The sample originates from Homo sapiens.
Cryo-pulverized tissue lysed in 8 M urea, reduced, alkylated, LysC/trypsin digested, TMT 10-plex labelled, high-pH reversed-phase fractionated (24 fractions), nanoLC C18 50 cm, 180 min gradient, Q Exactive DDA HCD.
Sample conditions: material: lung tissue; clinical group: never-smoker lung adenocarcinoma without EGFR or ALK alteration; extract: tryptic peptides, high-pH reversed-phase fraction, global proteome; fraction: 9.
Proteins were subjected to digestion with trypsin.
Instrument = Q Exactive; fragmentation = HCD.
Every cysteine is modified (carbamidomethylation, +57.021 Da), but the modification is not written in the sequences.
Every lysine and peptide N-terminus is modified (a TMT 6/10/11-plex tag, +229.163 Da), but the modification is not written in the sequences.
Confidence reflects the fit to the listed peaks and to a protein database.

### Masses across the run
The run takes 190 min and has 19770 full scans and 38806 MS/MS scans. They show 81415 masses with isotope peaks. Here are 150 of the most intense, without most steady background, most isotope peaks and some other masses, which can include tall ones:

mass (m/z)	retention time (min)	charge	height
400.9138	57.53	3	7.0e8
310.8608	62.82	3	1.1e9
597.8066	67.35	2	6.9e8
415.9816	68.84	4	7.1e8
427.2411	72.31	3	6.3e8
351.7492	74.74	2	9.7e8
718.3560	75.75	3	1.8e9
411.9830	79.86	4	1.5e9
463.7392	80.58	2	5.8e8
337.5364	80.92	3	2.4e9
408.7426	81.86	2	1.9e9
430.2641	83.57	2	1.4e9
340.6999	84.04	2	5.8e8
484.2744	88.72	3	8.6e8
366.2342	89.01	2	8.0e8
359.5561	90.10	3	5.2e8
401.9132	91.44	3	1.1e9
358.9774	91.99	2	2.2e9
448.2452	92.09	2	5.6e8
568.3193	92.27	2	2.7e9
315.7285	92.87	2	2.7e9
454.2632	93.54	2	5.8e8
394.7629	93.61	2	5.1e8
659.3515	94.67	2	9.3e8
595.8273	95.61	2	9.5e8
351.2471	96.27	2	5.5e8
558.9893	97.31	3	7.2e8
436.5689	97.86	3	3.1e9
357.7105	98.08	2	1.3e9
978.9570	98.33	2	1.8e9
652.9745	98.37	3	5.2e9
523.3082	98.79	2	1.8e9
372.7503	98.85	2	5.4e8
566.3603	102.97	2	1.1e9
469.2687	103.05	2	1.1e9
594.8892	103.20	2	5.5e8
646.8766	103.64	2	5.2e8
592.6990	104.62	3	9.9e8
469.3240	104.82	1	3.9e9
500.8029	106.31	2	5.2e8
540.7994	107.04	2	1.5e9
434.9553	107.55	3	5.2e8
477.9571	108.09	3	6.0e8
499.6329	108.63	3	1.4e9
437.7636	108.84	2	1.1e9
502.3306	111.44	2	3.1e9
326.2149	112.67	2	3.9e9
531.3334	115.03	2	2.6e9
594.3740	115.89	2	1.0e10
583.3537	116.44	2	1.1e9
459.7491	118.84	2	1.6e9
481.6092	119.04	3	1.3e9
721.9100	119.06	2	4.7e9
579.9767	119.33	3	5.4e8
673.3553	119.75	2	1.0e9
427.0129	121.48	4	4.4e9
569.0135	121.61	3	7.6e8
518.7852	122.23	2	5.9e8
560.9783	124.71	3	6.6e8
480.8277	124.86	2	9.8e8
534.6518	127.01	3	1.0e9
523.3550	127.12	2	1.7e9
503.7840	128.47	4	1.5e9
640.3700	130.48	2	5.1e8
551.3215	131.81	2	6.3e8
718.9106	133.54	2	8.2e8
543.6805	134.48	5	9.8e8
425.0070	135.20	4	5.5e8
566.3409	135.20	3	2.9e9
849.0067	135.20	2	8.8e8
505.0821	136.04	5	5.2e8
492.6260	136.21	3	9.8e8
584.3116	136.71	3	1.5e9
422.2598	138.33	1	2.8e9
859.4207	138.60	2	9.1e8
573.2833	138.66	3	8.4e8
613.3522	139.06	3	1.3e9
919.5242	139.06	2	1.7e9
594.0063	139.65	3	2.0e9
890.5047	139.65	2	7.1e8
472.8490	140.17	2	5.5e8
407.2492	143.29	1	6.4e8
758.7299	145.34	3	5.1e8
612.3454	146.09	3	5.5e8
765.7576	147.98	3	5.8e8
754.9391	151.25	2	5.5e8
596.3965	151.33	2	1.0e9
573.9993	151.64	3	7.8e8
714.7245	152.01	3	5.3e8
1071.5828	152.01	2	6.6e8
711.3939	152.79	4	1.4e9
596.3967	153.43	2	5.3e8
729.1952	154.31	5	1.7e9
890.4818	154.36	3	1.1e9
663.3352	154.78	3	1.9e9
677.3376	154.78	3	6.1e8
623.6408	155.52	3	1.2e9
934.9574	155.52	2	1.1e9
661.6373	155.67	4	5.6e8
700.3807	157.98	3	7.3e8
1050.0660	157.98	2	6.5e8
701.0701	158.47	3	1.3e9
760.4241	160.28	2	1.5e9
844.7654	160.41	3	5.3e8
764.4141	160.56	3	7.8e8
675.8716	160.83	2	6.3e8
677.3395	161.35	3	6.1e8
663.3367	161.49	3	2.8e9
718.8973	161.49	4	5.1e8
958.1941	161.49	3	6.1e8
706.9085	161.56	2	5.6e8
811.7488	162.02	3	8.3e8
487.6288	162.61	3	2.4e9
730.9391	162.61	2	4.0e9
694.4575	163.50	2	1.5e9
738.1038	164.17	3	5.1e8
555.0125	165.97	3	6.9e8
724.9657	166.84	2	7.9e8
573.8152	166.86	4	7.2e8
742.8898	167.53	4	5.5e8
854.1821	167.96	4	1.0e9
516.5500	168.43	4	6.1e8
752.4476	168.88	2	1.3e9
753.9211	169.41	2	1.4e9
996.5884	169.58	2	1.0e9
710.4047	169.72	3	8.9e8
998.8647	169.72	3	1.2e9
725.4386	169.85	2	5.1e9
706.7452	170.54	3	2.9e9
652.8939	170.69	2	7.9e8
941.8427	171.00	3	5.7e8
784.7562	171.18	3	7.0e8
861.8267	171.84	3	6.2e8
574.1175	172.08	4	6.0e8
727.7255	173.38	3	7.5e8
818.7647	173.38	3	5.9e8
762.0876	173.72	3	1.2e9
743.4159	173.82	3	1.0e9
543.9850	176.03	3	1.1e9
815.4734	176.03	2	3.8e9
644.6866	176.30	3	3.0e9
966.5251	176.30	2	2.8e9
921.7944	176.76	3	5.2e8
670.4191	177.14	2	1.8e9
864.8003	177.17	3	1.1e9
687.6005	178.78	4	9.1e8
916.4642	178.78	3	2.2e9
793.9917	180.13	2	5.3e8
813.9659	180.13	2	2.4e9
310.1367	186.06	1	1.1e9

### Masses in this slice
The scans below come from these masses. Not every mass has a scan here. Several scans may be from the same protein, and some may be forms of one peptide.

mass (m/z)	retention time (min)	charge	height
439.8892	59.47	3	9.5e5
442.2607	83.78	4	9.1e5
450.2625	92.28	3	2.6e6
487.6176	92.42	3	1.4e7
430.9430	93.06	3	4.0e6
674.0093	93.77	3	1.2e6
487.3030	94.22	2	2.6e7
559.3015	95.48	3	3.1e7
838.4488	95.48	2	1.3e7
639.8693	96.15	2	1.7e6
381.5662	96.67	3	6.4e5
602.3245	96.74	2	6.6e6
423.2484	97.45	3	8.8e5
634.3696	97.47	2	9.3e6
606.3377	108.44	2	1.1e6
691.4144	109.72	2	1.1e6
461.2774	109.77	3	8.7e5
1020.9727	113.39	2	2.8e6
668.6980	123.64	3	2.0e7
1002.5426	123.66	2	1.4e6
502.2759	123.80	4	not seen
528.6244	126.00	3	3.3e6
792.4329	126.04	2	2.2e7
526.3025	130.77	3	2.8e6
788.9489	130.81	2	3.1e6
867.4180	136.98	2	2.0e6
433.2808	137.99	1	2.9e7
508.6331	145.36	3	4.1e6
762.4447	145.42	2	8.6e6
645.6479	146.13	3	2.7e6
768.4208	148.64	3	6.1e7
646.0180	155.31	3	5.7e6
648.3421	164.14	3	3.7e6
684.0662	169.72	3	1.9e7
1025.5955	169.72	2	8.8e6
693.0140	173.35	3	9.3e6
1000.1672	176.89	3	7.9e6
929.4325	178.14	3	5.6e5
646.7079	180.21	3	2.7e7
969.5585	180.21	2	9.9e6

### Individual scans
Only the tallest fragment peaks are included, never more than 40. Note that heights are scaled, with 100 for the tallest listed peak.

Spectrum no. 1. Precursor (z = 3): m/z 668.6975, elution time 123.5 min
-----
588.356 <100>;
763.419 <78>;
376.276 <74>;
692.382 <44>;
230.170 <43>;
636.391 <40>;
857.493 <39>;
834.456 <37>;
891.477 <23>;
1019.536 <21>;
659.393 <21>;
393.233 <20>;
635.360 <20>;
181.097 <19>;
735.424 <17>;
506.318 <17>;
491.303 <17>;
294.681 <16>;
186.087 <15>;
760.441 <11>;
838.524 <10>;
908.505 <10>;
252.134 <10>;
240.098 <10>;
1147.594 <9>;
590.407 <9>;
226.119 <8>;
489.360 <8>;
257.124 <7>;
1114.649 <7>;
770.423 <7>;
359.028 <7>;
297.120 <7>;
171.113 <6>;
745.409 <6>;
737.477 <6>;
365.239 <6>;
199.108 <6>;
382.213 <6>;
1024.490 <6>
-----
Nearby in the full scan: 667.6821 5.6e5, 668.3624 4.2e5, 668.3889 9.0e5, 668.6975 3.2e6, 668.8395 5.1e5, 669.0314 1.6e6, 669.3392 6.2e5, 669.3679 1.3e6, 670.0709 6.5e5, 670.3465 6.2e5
Interpreted peaks: int PT-CO at 171.113; int PT-H2O at 181.097; int GQ at 186.087; int PT at 199.108; int QP at 226.119; whole tag at 230.170; int QQ at 257.124; y3++ at 294.681; a1 at 365.239; y1 at 376.276; b1 at 393.233; y2 at 491.303; b2 at 506.318; y3 at 588.356; b3 at 635.360; y4 at 659.393; b4 at 692.382; a5 at 735.424; b5-H2O at 745.409; y5 at 760.441; b5 at 763.419; b6 at 834.456; y6 at 857.493; b7 at 891.477; b8 at 1019.536; b9 at 1147.594
Leading candidate: YLEGAAGQQPTAPDK (confident)
Source protein: Sodium-dependent phosphate transport protein 2B (SLC34A2, O95436)

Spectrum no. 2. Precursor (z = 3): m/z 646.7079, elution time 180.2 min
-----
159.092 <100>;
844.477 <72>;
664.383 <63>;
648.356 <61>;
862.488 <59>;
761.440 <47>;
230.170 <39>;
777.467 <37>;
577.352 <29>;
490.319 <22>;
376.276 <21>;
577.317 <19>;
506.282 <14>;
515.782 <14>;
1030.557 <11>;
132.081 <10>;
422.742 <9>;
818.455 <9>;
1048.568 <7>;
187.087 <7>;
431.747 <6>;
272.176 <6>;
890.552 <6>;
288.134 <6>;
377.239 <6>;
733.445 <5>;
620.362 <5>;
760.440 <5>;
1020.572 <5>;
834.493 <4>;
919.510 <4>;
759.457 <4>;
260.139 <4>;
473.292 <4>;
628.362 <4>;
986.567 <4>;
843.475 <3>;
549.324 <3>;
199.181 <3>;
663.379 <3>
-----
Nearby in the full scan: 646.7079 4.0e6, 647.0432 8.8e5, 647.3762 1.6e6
Interpreted peaks: W immonium at 159.092; whole tag at 230.170; int TW-CO at 260.139; int TW at 288.134; y1 at 376.276; b1 at 377.239; y2-NH3 at 473.292; y2 at 490.319; b2 at 506.282; a3 at 549.324; b3 at 577.317; y3 at 577.352; a4 at 620.362; b4 at 648.356; y4 at 664.383; a5 at 733.445; y5-H2O at 759.457; y5-NH3 at 760.440; b5 at 761.440; y5 at 777.467; a6 at 834.493; b6-H2O at 844.477; b6 at 862.488; y6 at 890.552; a7 at 1020.572; b7-H2O at 1030.557; b7 at 1048.568
Leading candidate: FEAALTWILSSNK (confident)
Source protein: LEM domain-containing protein 2 (LEMD2, Q8NC56)

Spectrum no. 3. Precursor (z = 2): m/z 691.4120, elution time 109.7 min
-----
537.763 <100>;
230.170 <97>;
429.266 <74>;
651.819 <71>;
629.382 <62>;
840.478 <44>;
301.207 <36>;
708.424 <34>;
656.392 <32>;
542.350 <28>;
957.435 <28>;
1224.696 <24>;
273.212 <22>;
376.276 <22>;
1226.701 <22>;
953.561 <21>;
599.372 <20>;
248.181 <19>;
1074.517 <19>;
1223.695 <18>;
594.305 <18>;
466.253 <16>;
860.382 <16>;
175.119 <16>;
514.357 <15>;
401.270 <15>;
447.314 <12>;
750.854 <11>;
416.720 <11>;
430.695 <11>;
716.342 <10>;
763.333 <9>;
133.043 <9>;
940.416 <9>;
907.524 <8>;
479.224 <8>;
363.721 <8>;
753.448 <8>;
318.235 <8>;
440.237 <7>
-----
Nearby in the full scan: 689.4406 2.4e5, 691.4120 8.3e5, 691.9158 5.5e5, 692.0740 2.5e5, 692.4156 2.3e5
Interpreted peaks: whole tag at 230.170; a1 at 273.212; b1 at 301.207; y5++ at 363.721; y1 at 376.276; a2 at 401.270; b2 at 429.266; y2 at 447.314; a3 at 514.357; b3 at 542.350; b4 at 599.372; y4 at 629.382; b5 at 656.392; y5-H2O at 708.424; b6 at 753.448; y7 at 840.478; y8 at 953.561
Leading candidate: AQLGGPE(-18.01)AAK (fairly confident)
Source protein: Heat shock protein beta-1 (HSPB1, P04792)

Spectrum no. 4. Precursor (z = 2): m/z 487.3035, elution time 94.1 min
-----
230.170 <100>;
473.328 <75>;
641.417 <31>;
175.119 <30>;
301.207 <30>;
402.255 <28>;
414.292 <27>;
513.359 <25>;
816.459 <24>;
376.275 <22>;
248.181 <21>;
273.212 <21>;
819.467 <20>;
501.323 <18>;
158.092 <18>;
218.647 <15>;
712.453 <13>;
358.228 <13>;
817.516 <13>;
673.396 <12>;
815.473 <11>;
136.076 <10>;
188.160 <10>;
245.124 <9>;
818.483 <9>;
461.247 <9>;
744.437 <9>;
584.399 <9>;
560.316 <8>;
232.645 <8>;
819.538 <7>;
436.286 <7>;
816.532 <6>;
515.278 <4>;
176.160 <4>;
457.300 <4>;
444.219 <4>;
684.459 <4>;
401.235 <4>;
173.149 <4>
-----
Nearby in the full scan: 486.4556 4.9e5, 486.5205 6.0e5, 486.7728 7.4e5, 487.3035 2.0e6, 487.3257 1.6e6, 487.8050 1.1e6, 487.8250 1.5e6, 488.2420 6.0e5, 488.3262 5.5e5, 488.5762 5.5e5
Interpreted peaks: y1-NH3 at 158.092; y1 at 175.119; whole tag at 230.170; y2-NH3 at 245.124; a1 at 273.212; b1 at 301.207; b2 at 414.292; y5-NH3 at 444.219; y5 at 461.247; b3 at 513.359; y6 at 560.316; b4 at 584.399; b5 at 641.417; y7 at 673.396; a6 at 684.459; b6 at 712.453
Leading candidate: ALVAGASR (confident)
Source protein: Antigen peptide transporter 2 (TAP2, Q03519)

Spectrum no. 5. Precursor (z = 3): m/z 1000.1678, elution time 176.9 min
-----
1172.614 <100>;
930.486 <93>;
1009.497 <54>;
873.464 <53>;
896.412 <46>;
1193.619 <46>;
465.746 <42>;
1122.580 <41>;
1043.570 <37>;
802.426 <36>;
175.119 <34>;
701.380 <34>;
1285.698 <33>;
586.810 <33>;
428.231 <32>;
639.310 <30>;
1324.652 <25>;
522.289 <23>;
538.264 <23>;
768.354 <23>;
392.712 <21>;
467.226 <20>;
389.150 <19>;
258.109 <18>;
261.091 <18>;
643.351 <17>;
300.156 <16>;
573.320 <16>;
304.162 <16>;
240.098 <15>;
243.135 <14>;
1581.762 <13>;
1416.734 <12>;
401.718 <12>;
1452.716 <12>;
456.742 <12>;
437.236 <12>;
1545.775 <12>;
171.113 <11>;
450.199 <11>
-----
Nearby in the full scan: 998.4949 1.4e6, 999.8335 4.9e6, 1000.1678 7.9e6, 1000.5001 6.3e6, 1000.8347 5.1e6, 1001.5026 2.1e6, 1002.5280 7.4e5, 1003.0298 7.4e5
Interpreted peaks: int GL at 171.113; y1 at 175.119; int EQ-H2O at 240.098; int LE at 243.135; int EQ at 258.109; int ME at 261.091; int GLE at 300.156; y2 at 304.162; int MEQ at 389.150; b2-NH3 at 428.231; y3-NH3 at 450.199; y3 at 467.226; y4 at 538.264; b3 at 573.320; y5 at 639.310; b4 at 701.380; y6 at 768.354; b5 at 802.426; b6 at 873.464; y7 at 896.412; b7 at 930.486; y8 at 1009.497; b8 at 1043.570; y9 at 1122.580; b9 at 1172.614; y10 at 1193.619; b10 at 1285.698; y11 at 1324.652; b11 at 1416.734; y12 at 1452.716; b12 at 1545.775; y13 at 1581.762
Leading candidate: TNQQTAGLEIMEQMALLQETAYER at M+1 (confident)
Source protein: Conserved oligomeric Golgi complex subunit 6 (COG6, Q9Y2V7)

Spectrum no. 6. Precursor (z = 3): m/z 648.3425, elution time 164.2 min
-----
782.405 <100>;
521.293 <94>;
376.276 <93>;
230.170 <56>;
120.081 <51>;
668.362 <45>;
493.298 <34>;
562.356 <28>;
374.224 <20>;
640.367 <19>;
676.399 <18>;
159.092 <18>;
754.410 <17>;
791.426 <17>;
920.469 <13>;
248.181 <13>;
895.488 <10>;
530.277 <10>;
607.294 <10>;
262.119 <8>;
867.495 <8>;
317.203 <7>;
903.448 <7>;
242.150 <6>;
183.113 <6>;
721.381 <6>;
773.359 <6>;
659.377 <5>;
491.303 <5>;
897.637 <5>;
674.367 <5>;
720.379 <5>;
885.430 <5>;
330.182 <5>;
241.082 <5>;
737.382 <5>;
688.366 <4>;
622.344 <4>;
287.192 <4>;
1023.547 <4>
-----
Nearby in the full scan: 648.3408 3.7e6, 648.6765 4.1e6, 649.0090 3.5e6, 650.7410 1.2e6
Interpreted peaks: F immonium at 120.081; W immonium at 159.092; whole tag at 230.170; int LQ at 242.150; int FN at 262.119; b1 at 317.203; b2 at 374.224; y1 at 376.276; a3 at 493.298; b3 at 521.293; y2 at 562.356; a4 at 640.367; y3-NH3 at 659.377; b4 at 668.362; y3 at 676.399; a5 at 754.410; b5 at 782.405; y4 at 791.426; a6 at 867.495; b6 at 895.488; y5-NH3 at 903.448; y5 at 920.469; b7 at 1023.547
Leading candidate: SGFFNLQEDNWK (confident)
Source protein: Laminin subunit alpha-2 (LAMA2, P24043)

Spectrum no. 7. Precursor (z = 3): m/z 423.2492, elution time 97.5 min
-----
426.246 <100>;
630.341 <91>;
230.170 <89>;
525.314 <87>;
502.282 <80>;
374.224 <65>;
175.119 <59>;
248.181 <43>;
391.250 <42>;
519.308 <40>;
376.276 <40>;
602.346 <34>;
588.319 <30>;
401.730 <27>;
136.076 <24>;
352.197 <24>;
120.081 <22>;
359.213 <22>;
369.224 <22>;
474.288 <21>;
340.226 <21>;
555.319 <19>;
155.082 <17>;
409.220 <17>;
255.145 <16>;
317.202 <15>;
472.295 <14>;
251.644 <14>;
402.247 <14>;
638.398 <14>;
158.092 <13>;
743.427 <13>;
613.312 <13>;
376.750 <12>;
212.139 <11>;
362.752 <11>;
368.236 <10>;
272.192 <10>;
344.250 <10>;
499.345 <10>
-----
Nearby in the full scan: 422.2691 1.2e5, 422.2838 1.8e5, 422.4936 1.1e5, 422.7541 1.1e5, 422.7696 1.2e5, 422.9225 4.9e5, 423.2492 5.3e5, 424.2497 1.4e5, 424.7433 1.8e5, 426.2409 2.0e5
Interpreted peaks: int GP at 155.082; y1-NH3 at 158.092; y1 at 175.119; whole tag at 230.170; y2-NH3 at 255.145; b1 at 317.202; y3-NH3 at 352.197; y3 at 369.224; b2 at 374.224; y4-NH3 at 409.220; y4 at 426.246; a3 at 474.288; b3 at 502.282; y5 at 525.314; a4 at 602.346; b4-NH3 at 613.312; b4 at 630.341; y6 at 638.398; b5 at 743.427
Leading candidate: SGQQIVGPPR (confident)
Source protein: NSFL1 cofactor p47 (NSFL1C, Q9UNZ2)

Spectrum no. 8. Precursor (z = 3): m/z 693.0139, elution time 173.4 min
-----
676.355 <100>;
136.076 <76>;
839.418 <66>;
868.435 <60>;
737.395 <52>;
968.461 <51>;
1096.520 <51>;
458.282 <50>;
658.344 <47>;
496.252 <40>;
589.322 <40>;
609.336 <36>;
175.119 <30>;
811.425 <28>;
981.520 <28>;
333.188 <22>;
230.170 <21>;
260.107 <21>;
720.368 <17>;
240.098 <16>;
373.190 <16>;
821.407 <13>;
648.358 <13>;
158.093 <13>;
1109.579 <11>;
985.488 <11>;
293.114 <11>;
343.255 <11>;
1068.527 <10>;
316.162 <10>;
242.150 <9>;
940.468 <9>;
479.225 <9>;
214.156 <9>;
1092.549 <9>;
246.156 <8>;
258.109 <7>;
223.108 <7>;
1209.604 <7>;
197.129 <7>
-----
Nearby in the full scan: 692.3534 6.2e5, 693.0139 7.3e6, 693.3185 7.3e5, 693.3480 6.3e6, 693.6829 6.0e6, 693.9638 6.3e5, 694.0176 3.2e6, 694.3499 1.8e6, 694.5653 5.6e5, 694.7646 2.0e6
Interpreted peaks: Y immonium at 136.076; y1-NH3 at 158.093; y1 at 175.119; int QL-CO at 214.156; whole tag at 230.170; int EQ-H2O at 240.098; int QL at 242.150; y2 at 246.156; int EQ at 258.109; int MQ at 260.107; int YE at 293.114; y3-NH3 at 316.162; y3 at 333.188; b1 at 343.255; int QLM at 373.190; b2 at 458.282; y4-NH3 at 479.225; y4 at 496.252; b3 at 589.322; y5 at 609.336; a4 at 648.358; b4-H2O at 658.344; b4 at 676.355; y6-NH3 at 720.368; y6 at 737.395; a5 at 811.425; b5-H2O at 821.407; b5 at 839.418; y7 at 868.435; a6 at 940.468; b6 at 968.461; y8 at 981.520; a7 at 1068.527; y9-NH3 at 1092.549; b7 at 1096.520; y9 at 1109.579; b8 at 1209.604
Leading candidate: LDMSYEQLMQLYSAR (confident)
Source protein: Small ribosomal subunit protein uS19 (RPS15, P62841)

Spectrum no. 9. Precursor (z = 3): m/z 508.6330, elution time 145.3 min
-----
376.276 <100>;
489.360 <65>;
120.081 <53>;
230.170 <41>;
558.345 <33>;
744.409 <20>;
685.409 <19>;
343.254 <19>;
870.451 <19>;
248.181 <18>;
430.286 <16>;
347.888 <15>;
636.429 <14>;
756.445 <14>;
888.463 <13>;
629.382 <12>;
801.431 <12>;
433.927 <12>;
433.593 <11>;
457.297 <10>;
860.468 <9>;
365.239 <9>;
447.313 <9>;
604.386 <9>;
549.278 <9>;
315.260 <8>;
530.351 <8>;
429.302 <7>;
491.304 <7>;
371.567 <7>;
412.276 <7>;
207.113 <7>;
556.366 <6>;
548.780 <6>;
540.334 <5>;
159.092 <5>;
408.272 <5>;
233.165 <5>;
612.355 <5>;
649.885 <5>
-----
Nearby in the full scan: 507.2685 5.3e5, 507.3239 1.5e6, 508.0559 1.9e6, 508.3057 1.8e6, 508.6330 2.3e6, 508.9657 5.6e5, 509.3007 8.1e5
Interpreted peaks: F immonium at 120.081; whole tag at 230.170; a1 at 315.260; b1 at 343.254; y1 at 376.276; b2-H2O at 412.276; b2 at 430.286; y2 at 489.360; a3 at 530.351; b3-H2O at 540.334; b3 at 558.345; b4-NH3 at 612.355; b4 at 629.382; y3 at 636.429; b5 at 744.409; b6 at 801.431; a7 at 860.468; b7-H2O at 870.451; b7 at 888.463
Leading candidate: LSQADGSFLK (confident)
Source protein: Utrophin (UTRN, P46939)

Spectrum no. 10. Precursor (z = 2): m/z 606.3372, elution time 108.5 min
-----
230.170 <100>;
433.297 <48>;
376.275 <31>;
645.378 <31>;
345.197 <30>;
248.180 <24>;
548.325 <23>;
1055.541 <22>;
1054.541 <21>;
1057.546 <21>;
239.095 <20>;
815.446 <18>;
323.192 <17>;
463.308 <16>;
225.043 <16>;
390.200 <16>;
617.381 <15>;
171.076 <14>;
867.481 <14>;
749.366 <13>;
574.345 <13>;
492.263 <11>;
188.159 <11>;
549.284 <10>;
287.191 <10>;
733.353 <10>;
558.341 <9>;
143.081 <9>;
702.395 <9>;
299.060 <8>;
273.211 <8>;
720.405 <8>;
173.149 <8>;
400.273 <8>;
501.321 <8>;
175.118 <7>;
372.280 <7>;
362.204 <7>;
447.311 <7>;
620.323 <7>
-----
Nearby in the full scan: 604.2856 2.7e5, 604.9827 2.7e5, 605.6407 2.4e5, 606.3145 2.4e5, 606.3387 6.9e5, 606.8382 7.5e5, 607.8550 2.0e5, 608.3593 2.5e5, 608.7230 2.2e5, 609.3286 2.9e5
Interpreted peaks: whole tag at 230.170; y4-H2O++ at 323.192; b1 at 345.197; y1 at 376.275; y2 at 463.308; b2 at 492.263; b3 at 549.284; y3-H2O at 574.345; b4 at 620.323; y4-H2O at 645.378; y5-H2O at 702.395; y5 at 720.405; b5 at 749.366; y6 at 867.481
Leading candidate: DFGAESK (confident)
Source protein: Serine/threonine-protein kinase SMG1 (SMG1, Q96Q15)

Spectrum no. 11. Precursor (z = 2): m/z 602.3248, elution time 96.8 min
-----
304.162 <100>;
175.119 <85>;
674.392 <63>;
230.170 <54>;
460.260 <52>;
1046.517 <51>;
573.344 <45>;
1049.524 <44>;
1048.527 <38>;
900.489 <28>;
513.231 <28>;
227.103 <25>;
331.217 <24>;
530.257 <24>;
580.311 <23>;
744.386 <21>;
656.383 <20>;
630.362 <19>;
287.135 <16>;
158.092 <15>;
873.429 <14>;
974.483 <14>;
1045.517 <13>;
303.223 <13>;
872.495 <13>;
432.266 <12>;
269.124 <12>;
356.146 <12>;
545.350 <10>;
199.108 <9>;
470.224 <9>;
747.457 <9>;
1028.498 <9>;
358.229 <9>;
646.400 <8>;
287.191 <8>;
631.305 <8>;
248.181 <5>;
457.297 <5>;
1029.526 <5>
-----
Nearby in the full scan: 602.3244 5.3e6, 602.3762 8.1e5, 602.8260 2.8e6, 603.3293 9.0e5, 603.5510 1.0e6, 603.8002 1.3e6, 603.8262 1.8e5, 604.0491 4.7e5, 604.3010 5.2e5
Interpreted peaks: y1-NH3 at 158.092; y1 at 175.119; int TP at 199.108; int PE at 227.103; whole tag at 230.170; y2-NH3 at 287.135; a1 at 303.223; y2 at 304.162; b1 at 331.217; int PEE at 356.146; a2 at 432.266; b2 at 460.260; y4-NH3 at 513.231; y4 at 530.257; a3 at 545.350; b3 at 573.344; y5 at 631.305; a4 at 646.400; b4-H2O at 656.383; b4 at 674.392; y6 at 744.386; a6 at 872.495; y7 at 873.429; b6 at 900.489; b7 at 1029.526
Leading candidate: TELTPEER (confident)
Source protein: Utrophin (UTRN, P46939)

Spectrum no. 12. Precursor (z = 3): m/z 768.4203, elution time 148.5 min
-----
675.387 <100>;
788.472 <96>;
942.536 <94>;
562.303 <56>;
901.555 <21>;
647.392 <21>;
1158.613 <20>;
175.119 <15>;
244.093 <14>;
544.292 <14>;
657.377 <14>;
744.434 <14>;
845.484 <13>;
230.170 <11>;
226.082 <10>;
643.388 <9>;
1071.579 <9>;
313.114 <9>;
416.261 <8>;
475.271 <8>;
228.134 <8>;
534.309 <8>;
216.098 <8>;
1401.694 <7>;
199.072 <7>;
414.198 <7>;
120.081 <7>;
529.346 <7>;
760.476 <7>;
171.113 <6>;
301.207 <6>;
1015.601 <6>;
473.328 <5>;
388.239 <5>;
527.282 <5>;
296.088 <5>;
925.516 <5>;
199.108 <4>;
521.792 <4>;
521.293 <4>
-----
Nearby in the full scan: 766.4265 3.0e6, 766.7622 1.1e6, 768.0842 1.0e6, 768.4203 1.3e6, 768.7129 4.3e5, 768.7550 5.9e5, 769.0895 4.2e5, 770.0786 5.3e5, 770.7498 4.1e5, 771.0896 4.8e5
Interpreted peaks: int PT-CO at 171.113; y1 at 175.119; int PT at 199.108; int TN at 216.098; int NI at 228.134; whole tag at 230.170; b1 at 301.207; b2 at 388.239; int PTTN at 414.198; y3 at 416.261; b3 at 475.271; int PTTNI at 527.282; y4 at 529.346; a4 at 534.309; b4-H2O at 544.292; b4 at 562.303; y5 at 643.388; a5 at 647.392; b5-H2O at 657.377; b5 at 675.387; y6 at 744.434; a6 at 760.476; b6 at 788.472; y7 at 845.484; b7 at 901.555; y8-NH3 at 925.516; y8 at 942.536; y9 at 1071.579; y10 at 1158.613
Leading candidate: ASSSILIDESEPTTNIQIR (fairly confident)
Source protein: NSFL1 cofactor p47 (NSFL1C, Q9UNZ2)

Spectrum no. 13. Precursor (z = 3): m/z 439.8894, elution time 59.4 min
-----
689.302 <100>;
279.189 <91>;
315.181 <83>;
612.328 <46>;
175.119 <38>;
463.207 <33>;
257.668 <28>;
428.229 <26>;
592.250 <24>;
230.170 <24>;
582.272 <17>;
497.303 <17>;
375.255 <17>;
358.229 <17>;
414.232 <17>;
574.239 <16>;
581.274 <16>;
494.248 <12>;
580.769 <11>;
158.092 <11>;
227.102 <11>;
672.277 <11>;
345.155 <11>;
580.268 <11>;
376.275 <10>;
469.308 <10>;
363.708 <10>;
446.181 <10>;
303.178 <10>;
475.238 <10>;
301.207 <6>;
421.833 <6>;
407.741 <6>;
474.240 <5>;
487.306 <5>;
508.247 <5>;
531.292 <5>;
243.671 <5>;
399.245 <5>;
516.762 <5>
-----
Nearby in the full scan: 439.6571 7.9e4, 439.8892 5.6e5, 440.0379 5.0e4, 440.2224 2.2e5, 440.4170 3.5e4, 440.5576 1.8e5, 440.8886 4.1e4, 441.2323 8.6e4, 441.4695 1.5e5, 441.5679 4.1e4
Interpreted peaks: y1-NH3 at 158.092; y1 at 175.119; int PE at 227.102; whole tag at 230.170; b3++ at 257.668; b1 at 301.207; y2 at 303.178; b4++ at 315.181; y5++ at 345.155; b2 at 358.229; b5++ at 363.708; b6++ at 428.229; y3-NH3 at 446.181; y3 at 463.207; b3-NH3 at 497.303; b7++ at 508.247; y4-H2O at 574.239; y4 at 592.250; b4-NH3 at 612.328; y5-NH3 at 672.277; y5 at 689.302
Leading candidate: AGRDPECQR (confident)
Source protein: RNA polymerase-associated protein LEO1 (LEO1, Q8WVC0)

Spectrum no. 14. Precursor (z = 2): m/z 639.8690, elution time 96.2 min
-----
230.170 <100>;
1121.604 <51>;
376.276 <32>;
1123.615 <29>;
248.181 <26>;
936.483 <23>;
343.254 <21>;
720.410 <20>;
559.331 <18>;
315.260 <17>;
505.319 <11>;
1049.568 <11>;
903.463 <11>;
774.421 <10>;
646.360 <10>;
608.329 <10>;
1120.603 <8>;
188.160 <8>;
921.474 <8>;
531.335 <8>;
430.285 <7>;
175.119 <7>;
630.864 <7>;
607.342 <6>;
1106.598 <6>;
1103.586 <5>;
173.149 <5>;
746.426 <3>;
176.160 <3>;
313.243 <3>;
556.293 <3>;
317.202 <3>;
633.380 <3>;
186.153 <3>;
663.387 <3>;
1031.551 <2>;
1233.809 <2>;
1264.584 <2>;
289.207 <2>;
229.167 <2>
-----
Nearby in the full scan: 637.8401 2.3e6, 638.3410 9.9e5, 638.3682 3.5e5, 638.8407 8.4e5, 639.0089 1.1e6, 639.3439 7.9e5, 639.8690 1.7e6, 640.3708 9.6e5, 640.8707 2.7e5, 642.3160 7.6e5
Interpreted peaks: whole tag at 230.170; a1 at 315.260; b1 at 343.254; y1 at 376.276; b2 at 430.285; y2 at 505.319; a3 at 531.335; b3 at 559.331; prec-H2O++ at 630.864; y3 at 633.380; b4 at 646.360; y4 at 720.410; a5 at 746.426; b5 at 774.421; b6 at 903.463; y6 at 936.483
Leading candidate: LSESQEK (leaning); ISESQEK (doubtful)
These differ only by I and L, which have the same mass.
Source protein: Utrophin (UTRN, P46939) (or a close relative)

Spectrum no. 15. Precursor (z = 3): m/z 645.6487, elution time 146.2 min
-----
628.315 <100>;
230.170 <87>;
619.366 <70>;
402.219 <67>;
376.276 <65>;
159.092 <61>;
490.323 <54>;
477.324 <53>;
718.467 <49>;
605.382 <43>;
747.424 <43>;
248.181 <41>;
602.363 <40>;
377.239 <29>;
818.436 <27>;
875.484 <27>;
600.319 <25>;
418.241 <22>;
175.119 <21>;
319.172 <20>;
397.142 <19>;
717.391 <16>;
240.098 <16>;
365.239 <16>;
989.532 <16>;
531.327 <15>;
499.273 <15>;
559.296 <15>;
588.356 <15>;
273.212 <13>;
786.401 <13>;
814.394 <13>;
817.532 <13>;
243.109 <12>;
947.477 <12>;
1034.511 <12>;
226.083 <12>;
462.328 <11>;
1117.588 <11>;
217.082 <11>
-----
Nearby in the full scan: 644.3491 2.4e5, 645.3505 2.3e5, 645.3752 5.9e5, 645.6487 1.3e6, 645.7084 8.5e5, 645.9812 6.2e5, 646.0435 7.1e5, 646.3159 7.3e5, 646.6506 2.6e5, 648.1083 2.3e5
Interpreted peaks: W immonium at 159.092; y1 at 175.119; whole tag at 230.170; y3 at 319.172; b2 at 402.219; y4 at 418.241; b3 at 499.273; y5 at 531.327; a4 at 600.319; y6 at 602.363; b4 at 628.315; y7 at 717.391; a5 at 786.401; b5 at 814.394; y8 at 818.436; y9 at 947.477; y10 at 1034.511
Leading candidate: GDPEWSSETDALVGSR (confident)
Source protein: Transmembrane protein 179B (TMEM179B, Q7Z7N9)

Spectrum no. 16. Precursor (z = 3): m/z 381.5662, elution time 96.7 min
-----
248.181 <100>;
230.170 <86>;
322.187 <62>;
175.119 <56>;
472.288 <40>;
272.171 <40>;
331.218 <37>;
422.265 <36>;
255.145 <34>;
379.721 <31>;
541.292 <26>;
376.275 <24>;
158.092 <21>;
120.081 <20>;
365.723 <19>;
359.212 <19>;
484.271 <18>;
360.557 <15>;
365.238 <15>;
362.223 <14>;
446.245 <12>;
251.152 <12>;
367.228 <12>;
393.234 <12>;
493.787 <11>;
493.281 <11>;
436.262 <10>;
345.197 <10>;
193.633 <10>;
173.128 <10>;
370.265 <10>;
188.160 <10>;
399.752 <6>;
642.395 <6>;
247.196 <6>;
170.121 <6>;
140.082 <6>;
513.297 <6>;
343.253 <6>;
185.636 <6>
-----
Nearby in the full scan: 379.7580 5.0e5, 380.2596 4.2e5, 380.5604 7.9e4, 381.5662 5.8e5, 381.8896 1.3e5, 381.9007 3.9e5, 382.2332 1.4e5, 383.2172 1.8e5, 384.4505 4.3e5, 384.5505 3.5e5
Interpreted peaks: y1-NH3 at 158.092; y1 at 175.119; whole tag at 230.170; b2++ at 251.152; y2-NH3 at 255.145; y2 at 272.171; b1 at 345.197; b5++ at 379.721; y7++ at 399.752; b6++ at 436.262; y4 at 472.288; b2-NH3 at 484.271; b3-NH3 at 541.292; y6 at 642.395
Leading candidate: DRGLSIPR (confident)
Source protein: U6 snRNA-associated Sm-like protein LSm1 (LSM1, O15116)

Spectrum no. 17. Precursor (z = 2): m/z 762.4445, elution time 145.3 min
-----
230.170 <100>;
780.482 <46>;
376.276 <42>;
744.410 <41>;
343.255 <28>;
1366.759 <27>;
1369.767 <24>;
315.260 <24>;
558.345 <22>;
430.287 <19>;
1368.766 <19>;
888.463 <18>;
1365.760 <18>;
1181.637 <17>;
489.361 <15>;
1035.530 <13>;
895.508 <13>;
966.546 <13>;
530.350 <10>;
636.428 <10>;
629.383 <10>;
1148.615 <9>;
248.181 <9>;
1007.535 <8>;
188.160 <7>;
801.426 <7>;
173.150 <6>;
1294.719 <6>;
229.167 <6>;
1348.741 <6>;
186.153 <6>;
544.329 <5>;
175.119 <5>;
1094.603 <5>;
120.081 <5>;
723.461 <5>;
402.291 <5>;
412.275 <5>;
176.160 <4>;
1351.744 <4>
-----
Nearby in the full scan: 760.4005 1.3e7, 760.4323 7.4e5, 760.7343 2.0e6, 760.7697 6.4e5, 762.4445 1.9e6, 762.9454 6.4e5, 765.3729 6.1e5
Same neutral mass as scan 9, at another charge and at about the same time. The peaks in common include that scan's b3, b4, b5, b6, b7, y1, y2 and y3.
Interpreted peaks: F immonium at 120.081; whole tag at 230.170; a1 at 315.260; b1 at 343.255; y1 at 376.276; a2 at 402.291; b2-H2O at 412.275; b2 at 430.287; y2 at 489.361; a3 at 530.350; b3 at 558.345; b4 at 629.383; y3 at 636.428; y4 at 723.461; b5 at 744.410; y5 at 780.482; b6 at 801.426; b7 at 888.463; y6 at 895.508; y7 at 966.546; a8 at 1007.535; b8 at 1035.530; y8 at 1094.603; b9 at 1148.615; y9 at 1181.637
Leading candidate: LSQADGSFLK (confident)
Source protein: Utrophin (UTRN, P46939)

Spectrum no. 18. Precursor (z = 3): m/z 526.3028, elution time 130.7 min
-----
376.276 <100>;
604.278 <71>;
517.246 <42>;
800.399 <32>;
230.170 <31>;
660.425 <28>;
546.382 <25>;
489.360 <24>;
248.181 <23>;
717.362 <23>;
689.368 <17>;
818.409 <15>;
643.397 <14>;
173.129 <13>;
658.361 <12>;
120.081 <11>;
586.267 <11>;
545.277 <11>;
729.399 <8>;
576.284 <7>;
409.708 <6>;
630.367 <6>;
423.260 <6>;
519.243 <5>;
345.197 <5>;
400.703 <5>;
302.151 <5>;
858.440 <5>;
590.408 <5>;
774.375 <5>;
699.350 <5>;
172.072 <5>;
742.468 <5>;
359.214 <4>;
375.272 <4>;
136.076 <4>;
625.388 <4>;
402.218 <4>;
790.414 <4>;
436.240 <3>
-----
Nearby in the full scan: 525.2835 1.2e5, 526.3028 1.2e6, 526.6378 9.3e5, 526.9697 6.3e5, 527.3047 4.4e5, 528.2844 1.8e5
Interpreted peaks: whole tag at 230.170; b1 at 359.214; y1 at 376.276; y2 at 489.360; b3 at 545.277; y3 at 590.408; a4 at 630.367; b4 at 658.361; b5 at 729.399; b6 at 858.440
Leading candidate: EEGLAEETLK (fairly confident)
Source protein: WASH complex subunit 4 (WASHC4, Q2M389)

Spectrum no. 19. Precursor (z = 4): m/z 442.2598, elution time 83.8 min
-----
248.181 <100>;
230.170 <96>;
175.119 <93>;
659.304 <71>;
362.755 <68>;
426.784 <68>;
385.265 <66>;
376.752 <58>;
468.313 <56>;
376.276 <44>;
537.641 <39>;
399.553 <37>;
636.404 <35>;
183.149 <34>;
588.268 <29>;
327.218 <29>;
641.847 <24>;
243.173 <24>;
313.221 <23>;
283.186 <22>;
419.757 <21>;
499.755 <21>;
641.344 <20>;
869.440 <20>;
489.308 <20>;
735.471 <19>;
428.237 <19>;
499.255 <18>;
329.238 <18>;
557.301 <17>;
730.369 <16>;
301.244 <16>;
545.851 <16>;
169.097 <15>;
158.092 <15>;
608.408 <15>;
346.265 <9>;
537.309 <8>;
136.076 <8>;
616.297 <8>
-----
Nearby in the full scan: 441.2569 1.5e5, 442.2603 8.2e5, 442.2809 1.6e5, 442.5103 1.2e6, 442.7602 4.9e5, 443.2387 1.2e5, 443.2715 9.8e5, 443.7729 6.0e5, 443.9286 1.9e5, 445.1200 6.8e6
Interpreted peaks: y1-NH3 at 158.092; int PA at 169.097; y1 at 175.119; whole tag at 230.170; b2++ at 243.173; b3-NH3++ at 283.186; a1 at 301.244; b4++ at 327.218; b1 at 329.238; b5++ at 376.752; y3-NH3 at 428.237; b2-NH3 at 468.313; b7++ at 489.308; y8-NH3++ at 499.255; y8-NH3++ iso1 at 499.755; b8++ at 545.851; y9++ at 557.301; y4-NH3 at 588.268; b4-NH3 at 636.404; y11++ at 641.344; y11++ iso1 at 641.847; y5-NH3 at 659.304; b5-NH3 at 735.471; y7-NH3 at 869.440
Leading candidate: VRPAVQPIACNRR (confident)
Source protein: ADAMTS-like protein 1 (ADAMTSL1, Q8N6G6)

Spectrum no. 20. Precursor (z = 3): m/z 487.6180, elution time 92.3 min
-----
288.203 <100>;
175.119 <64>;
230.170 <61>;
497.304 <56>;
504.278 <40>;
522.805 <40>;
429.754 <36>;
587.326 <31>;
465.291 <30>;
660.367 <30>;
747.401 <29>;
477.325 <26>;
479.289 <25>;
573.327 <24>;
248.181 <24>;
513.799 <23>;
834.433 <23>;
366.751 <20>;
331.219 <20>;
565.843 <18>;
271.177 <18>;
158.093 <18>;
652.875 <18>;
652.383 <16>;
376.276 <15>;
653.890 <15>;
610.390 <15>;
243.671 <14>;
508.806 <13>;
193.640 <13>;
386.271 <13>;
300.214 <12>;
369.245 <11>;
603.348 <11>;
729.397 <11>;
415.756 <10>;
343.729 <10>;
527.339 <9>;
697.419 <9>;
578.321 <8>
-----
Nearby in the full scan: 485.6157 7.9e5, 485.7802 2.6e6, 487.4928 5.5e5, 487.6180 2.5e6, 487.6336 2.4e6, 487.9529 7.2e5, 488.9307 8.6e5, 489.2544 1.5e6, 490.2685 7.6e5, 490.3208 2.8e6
Interpreted peaks: y1-NH3 at 158.093; y1 at 175.119; b1++ at 193.640; whole tag at 230.170; y2-NH3 at 271.177; y2 at 288.203; b1 at 386.271; b6++ at 429.754; b7++ at 479.289; b2-NH3 at 497.304; y4 at 504.278; b8-H2O++ at 513.799; b8++ at 522.805; b9-H2O++ at 578.321; b9++ at 587.326; y5 at 603.348; b3-NH3 at 610.390; y6 at 660.367; b4-NH3 at 697.419; y7-H2O at 729.397; y7 at 747.401; y8 at 834.433
Leading candidate: RQLSSGVSEIR (confident)
Source protein: Heat shock protein beta-1 (HSPB1, P04792)

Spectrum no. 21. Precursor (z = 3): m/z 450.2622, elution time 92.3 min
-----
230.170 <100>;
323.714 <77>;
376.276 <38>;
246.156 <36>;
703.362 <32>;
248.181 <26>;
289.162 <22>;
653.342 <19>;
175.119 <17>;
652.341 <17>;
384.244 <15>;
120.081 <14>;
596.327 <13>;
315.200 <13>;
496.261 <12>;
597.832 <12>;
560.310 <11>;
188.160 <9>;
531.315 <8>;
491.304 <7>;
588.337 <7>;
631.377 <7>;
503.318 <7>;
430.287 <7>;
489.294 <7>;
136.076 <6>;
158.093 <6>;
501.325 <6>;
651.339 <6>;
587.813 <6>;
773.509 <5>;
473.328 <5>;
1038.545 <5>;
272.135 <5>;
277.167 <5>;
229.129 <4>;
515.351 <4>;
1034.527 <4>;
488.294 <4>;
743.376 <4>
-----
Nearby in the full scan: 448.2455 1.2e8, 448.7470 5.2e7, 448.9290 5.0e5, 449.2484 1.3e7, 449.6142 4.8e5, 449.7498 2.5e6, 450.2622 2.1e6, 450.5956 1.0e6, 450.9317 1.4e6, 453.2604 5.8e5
Interpreted peaks: -
Leading candidate: unknown

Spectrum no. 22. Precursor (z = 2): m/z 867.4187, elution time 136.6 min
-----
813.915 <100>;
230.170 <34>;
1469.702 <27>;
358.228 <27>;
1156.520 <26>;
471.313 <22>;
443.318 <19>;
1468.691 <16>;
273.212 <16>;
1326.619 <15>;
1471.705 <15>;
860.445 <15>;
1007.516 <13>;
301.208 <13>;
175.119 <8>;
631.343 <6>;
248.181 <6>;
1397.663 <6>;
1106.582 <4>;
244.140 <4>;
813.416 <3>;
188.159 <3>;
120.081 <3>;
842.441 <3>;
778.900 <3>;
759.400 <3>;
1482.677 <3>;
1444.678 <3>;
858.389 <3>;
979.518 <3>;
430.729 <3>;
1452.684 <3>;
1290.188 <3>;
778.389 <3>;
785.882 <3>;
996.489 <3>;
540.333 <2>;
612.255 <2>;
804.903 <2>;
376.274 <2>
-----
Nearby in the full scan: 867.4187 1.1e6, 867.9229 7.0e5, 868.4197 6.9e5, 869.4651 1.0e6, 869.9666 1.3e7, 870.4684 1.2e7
Interpreted peaks: -
Leading candidate: unassigned

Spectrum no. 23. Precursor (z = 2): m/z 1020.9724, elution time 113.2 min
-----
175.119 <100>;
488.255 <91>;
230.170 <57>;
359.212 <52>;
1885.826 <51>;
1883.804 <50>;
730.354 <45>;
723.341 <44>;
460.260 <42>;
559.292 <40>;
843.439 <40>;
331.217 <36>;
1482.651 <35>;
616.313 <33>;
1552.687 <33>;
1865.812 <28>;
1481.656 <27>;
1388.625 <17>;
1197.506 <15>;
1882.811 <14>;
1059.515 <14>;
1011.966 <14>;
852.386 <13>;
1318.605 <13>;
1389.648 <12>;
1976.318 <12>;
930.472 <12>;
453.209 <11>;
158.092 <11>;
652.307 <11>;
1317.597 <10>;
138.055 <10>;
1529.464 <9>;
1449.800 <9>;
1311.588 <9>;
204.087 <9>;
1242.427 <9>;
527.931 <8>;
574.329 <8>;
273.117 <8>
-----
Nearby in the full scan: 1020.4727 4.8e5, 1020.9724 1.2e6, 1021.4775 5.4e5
Interpreted peaks: -
Leading candidate: no confident match

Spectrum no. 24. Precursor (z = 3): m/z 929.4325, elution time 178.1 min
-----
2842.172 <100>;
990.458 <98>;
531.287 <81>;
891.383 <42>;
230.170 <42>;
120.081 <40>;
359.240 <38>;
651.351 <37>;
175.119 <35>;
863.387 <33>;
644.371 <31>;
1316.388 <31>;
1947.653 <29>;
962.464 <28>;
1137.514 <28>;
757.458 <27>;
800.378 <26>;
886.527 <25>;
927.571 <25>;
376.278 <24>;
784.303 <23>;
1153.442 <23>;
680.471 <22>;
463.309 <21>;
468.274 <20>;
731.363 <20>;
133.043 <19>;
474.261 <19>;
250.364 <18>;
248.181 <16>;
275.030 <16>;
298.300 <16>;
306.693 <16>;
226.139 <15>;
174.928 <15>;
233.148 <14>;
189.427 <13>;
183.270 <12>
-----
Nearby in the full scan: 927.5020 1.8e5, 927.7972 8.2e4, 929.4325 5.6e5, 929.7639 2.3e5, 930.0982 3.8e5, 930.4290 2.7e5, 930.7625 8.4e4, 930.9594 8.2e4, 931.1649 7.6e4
Interpreted peaks: F immonium at 120.081; C(cam) immonium at 133.043; y1 at 175.119; whole tag at 230.170; y3 at 359.240; y4 at 474.261; y5 at 531.287; y6 at 644.371; b4 at 731.363; y7 at 757.458; a5 at 863.387; b5 at 891.383; y9 at 927.571; a6 at 962.464; b6 at 990.458; b7 at 1137.514
Leading candidate: EGWECVFCGDECTGLLLGDLAR (confident)
Source protein: Laminin subunit alpha-2 (LAMA2, P24043)

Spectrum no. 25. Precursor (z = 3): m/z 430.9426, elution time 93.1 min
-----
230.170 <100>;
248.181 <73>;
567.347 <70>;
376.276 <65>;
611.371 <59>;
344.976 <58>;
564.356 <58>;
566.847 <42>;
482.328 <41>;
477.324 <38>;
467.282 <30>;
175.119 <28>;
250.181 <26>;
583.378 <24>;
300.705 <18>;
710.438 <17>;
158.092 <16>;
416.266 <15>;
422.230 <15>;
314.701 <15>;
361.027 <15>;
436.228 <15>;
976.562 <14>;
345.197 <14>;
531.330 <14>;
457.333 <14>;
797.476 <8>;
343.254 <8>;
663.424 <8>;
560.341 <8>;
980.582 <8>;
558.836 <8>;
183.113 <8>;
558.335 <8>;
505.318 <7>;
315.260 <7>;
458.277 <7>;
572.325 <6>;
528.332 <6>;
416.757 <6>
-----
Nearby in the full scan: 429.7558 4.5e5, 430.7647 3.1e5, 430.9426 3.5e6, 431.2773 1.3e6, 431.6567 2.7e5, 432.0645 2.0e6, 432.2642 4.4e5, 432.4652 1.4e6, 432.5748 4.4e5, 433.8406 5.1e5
Interpreted peaks: whole tag at 230.170; b2++ at 250.181; b3++ at 314.701; a1 at 315.260; b1 at 343.254; y1 at 376.276; b6++ at 458.277; y2 at 477.324; b2-NH3 at 482.328; y3 at 564.356; b3-NH3 at 611.371; y4 at 663.424; b4-NH3 at 710.438; b5-NH3 at 797.476
Leading candidate: LREVSTK (confident)
Source protein: Utrophin (UTRN, P46939)

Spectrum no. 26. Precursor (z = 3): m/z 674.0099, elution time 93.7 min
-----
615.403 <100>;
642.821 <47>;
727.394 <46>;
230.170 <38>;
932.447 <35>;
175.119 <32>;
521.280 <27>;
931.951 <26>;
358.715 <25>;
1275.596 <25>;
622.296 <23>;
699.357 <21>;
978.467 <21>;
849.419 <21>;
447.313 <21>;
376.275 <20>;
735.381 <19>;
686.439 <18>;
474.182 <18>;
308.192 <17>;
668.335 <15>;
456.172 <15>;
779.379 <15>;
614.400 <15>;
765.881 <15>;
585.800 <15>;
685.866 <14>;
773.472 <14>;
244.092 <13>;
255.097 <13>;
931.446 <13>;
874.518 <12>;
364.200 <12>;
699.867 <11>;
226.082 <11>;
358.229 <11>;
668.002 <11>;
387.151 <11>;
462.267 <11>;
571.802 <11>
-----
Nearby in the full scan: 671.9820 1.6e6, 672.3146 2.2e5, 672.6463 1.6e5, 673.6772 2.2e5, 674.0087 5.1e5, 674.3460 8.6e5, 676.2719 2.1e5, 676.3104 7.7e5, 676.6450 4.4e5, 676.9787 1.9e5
Interpreted peaks: y1 at 175.119; int EN-H2O at 226.082; whole tag at 230.170; int EN at 244.092; b3++ at 308.192; b1 at 358.229; b4-NH3++ at 364.200; y4 at 462.267; b7++ at 521.280; b8++ at 585.800; y5 at 622.296; b9++ at 642.821; prec-NH3+++ at 668.002; prec-NH3+++ iso1 at 668.335; b10++ at 699.357; b4-NH3 at 727.394; y6 at 735.381; b11++ at 779.379; y7 at 849.419; y8 at 978.467; y11 at 1275.596
Leading candidate: QTREPAEENLCVTSR at M+1 (confident)
Source protein: ADAMTS-like protein 1 (ADAMTSL1, Q8N6G6)

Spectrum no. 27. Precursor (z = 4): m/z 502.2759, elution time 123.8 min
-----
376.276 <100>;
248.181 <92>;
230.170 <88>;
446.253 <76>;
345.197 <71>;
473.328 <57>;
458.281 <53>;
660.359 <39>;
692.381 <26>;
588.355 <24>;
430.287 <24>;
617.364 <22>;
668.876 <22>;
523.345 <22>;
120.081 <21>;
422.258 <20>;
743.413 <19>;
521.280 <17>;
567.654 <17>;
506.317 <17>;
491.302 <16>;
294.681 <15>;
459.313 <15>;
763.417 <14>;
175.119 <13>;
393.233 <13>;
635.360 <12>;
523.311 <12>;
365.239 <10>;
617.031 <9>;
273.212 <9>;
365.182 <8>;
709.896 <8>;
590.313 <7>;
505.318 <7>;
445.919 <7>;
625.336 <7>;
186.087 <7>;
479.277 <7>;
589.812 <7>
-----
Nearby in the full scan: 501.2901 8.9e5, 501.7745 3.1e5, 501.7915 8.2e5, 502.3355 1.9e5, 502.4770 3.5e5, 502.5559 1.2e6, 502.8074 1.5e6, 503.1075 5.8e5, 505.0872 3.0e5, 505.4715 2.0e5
Interpreted peaks: whole tag at 230.170; y3++ at 294.681; a1 at 365.239; y1 at 376.276; b1 at 393.233; y2 at 491.302; b2 at 506.317; y3 at 588.355; b3 at 635.360; b4 at 692.381; y5-NH3 at 743.413; b5 at 763.417
Leading candidate: YLEGAAGQQPTAPDK at M+2 (confident)
Source protein: Sodium-dependent phosphate transport protein 2B (SLC34A2, O95436)

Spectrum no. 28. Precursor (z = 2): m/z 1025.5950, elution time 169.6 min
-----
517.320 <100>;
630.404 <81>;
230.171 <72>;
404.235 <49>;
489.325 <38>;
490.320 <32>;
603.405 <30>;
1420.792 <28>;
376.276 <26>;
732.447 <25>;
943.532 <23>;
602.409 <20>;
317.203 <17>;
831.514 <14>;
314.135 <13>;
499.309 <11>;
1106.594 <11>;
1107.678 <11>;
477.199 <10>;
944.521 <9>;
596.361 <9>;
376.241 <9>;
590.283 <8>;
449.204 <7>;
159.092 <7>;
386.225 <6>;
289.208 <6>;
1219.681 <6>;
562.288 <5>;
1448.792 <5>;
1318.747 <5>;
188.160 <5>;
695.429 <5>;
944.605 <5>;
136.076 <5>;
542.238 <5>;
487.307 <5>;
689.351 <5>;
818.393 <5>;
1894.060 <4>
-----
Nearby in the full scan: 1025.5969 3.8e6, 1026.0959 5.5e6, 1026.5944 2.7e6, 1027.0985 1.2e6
Interpreted peaks: Y immonium at 136.076; whole tag at 230.171; a1 at 289.208; int PTD at 314.135; b1 at 317.203; a2 at 376.241; y1 at 376.276; b2-H2O at 386.225; b2 at 404.235; int PTDY at 477.199; a3 at 489.325; y2 at 490.320; b3-H2O at 499.309; b3 at 517.320; int PTDYL at 590.283; a4 at 602.409; y3 at 603.405; b4 at 630.404; int PTDYLV at 689.351; y4 at 732.447; y5 at 831.514; b7 at 943.532; y6 at 944.605; b8 at 1106.594; b9 at 1219.681; b10 at 1318.747; y10 at 1420.792
Leading candidate: SSLLPTDYLVEINK (confident)
Source protein: Utrophin (UTRN, P46939)

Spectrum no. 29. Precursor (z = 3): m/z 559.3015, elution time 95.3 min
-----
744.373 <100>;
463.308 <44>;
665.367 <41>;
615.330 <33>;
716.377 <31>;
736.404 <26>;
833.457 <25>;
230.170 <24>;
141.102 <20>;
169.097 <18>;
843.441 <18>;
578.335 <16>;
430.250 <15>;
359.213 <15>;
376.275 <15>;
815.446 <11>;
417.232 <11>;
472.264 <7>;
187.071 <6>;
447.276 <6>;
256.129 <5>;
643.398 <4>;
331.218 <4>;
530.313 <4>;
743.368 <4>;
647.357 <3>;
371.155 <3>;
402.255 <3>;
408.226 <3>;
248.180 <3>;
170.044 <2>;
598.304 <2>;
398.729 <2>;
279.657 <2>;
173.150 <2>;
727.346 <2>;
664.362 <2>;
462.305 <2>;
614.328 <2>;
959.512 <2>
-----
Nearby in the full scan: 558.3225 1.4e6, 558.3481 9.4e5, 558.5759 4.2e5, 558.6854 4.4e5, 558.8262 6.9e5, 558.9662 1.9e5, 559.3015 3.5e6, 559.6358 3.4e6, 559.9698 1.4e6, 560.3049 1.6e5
Interpreted peaks: int PA-CO at 141.102; int PA at 169.097; int GE at 187.071; whole tag at 230.170; int PAS at 256.129; a1 at 331.218; b1 at 359.213; int PASD at 371.155; y1 at 376.275; a2 at 402.255; y6-H2O++ at 408.226; y6++ at 417.232; b2 at 430.250; y2 at 463.308; a3 at 530.313; y3 at 578.335; b4-NH3 at 598.304; b4 at 615.330; y4-H2O at 647.357; y4 at 665.367; a5 at 716.377; b5-NH3 at 727.346; y5 at 736.404; b5 at 744.373; y6-H2O at 815.446; y6 at 833.457; b6 at 843.441
Leading candidate: EAQGEVPASDSK (confident)
Source protein: Sodium-dependent phosphate transport protein 2B (SLC34A2, O95436)

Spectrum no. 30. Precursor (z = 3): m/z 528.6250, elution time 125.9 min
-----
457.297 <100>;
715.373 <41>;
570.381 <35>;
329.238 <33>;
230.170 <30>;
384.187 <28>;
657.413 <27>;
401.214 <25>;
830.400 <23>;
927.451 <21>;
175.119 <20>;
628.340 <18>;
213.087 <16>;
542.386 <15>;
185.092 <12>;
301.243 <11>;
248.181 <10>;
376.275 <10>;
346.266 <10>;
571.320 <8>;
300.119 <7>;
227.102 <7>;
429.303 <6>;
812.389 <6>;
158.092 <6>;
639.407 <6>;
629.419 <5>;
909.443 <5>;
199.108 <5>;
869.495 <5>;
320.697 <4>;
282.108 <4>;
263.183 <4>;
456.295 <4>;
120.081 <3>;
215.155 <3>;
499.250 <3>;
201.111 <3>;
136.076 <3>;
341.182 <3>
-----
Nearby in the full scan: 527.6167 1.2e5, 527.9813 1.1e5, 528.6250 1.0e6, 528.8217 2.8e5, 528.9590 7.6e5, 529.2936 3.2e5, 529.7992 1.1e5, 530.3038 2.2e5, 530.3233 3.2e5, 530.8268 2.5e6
Interpreted peaks: y1-NH3 at 158.092; y1 at 175.119; int SP at 185.092; int PE-CO at 199.108; y3++ at 201.111; int PD at 213.087; int PE at 227.102; whole tag at 230.170; int SPD-H2O at 282.108; int SPD at 300.119; a1 at 301.243; b1 at 329.238; y3-NH3 at 384.187; y3 at 401.214; a2 at 429.303; b2 at 457.297; a3 at 542.386; b3 at 570.381; y5 at 571.320; y6 at 628.340; a4 at 629.419; b4-H2O at 639.407; b4 at 657.413; y7 at 715.373; y8-H2O at 812.389; y8 at 830.400; b6 at 869.495; y9-H2O at 909.443; y9 at 927.451
Leading candidate: VQISPDSGGLPER (confident)
Source protein: Far upstream element-binding protein 2 (KHSRP, Q92945)

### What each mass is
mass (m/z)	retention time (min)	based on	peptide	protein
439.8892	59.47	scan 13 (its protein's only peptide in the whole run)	AGRDPECQR	LEO1 (rests on one peptide)
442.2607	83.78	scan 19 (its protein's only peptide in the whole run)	VRPAVQPIACNRR	ADAMTSL1 (rests on one peptide)
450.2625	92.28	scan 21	unknown	-
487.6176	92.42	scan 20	RQLSSGVSEIR	HSPB1
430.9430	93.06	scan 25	LREVSTK	UTRN
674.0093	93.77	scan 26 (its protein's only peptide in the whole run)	QTREPAEENLCVTSR at M+1	ADAMTSL1 (rests on one peptide)
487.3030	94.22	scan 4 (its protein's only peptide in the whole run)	ALVAGASR	TAP2 (rests on one peptide)
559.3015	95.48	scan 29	EAQGEVPASDSK	SLC34A2
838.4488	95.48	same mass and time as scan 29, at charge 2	EAQGEVPASDSK	SLC34A2
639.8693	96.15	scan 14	LSESQEK (I or L uncertain)	UTRN (or a close relative)
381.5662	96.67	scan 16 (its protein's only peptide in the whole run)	DRGLSIPR	LSM1 (rests on one peptide)
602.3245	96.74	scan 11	TELTPEER	UTRN
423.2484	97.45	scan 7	SGQQIVGPPR	NSFL1C
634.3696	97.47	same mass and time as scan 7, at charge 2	SGQQIVGPPR	NSFL1C
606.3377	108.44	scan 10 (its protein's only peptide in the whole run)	DFGAESK	SMG1 (rests on one peptide)
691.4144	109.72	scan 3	AQLGGPE(-18.01)AAK	HSPB1
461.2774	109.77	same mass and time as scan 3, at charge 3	AQLGGPE(-18.01)AAK	HSPB1
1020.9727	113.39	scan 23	unknown	-
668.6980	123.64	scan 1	YLEGAAGQQPTAPDK	SLC34A2
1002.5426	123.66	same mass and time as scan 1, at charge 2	YLEGAAGQQPTAPDK	SLC34A2
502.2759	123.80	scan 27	YLEGAAGQQPTAPDK at M+2	SLC34A2
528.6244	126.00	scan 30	VQISPDSGGLPER	KHSRP
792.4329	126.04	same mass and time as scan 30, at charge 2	VQISPDSGGLPER	KHSRP
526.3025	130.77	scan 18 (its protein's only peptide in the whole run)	EEGLAEETLK	WASHC4 (rests on one peptide)
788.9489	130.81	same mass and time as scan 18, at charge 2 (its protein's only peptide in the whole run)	EEGLAEETLK	WASHC4 (rests on one peptide)
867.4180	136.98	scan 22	unknown	-
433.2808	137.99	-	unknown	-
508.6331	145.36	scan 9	LSQADGSFLK	UTRN
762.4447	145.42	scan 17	LSQADGSFLK	UTRN
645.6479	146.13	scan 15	GDPEWSSETDALVGSR	TMEM179B
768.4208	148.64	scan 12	ASSSILIDESEPTTNIQIR	NSFL1C
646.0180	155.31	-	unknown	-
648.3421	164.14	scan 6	SGFFNLQEDNWK	LAMA2
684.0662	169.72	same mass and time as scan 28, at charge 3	SSLLPTDYLVEINK	UTRN
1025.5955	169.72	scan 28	SSLLPTDYLVEINK	UTRN
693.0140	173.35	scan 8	LDMSYEQLMQLYSAR	RPS15
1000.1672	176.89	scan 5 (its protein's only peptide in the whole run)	TNQQTAGLEIMEQMALLQETAYER at M+1	COG6 (rests on one peptide)
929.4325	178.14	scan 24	EGWECVFCGDECTGLLLGDLAR	LAMA2
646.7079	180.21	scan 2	FEAALTWILSSNK	LEMD2
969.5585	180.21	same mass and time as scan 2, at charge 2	FEAALTWILSSNK	LEMD2

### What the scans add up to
- Scans 1, 27 and 29: 2 peptides of Sodium-dependent phosphate transport protein 2B (SLC34A2, O95436). These scans cover residues 17-31 and 673-684 of its 690 residues.
- Scans 3 and 20: 2 peptides of Heat shock protein beta-1 (HSPB1, P04792). These scans cover residues 79-89 and 189-198 of its 205 residues.
- Scans 6 and 24: 2 peptides of Laminin subunit alpha-2 (LAMA2, P24043). These scans cover residues 502-513 and 1567-1588 of its 3122 residues.
- Scans 7 and 12: 2 peptides of NSFL1 cofactor p47 (NSFL1C, Q9UNZ2). These scans cover residues 102-111 and 283-301 of its 370 residues.
- Scans 9, 11, 14, 17, 25 and 28: 5 peptides of Utrophin (UTRN, P46939). These scans cover residues 1120-1126, 1424-1430, 1865-1878, 2046-2055 and 2646-2653 of its 3433 residues. 1 of the peptides could also come from a close relative.
- Scans 19 and 26: 2 peptides of ADAMTS-like protein 1 (ADAMTSL1, Q8N6G6). These scans cover residues 638-652 and 1531-1543 of its 1762 residues.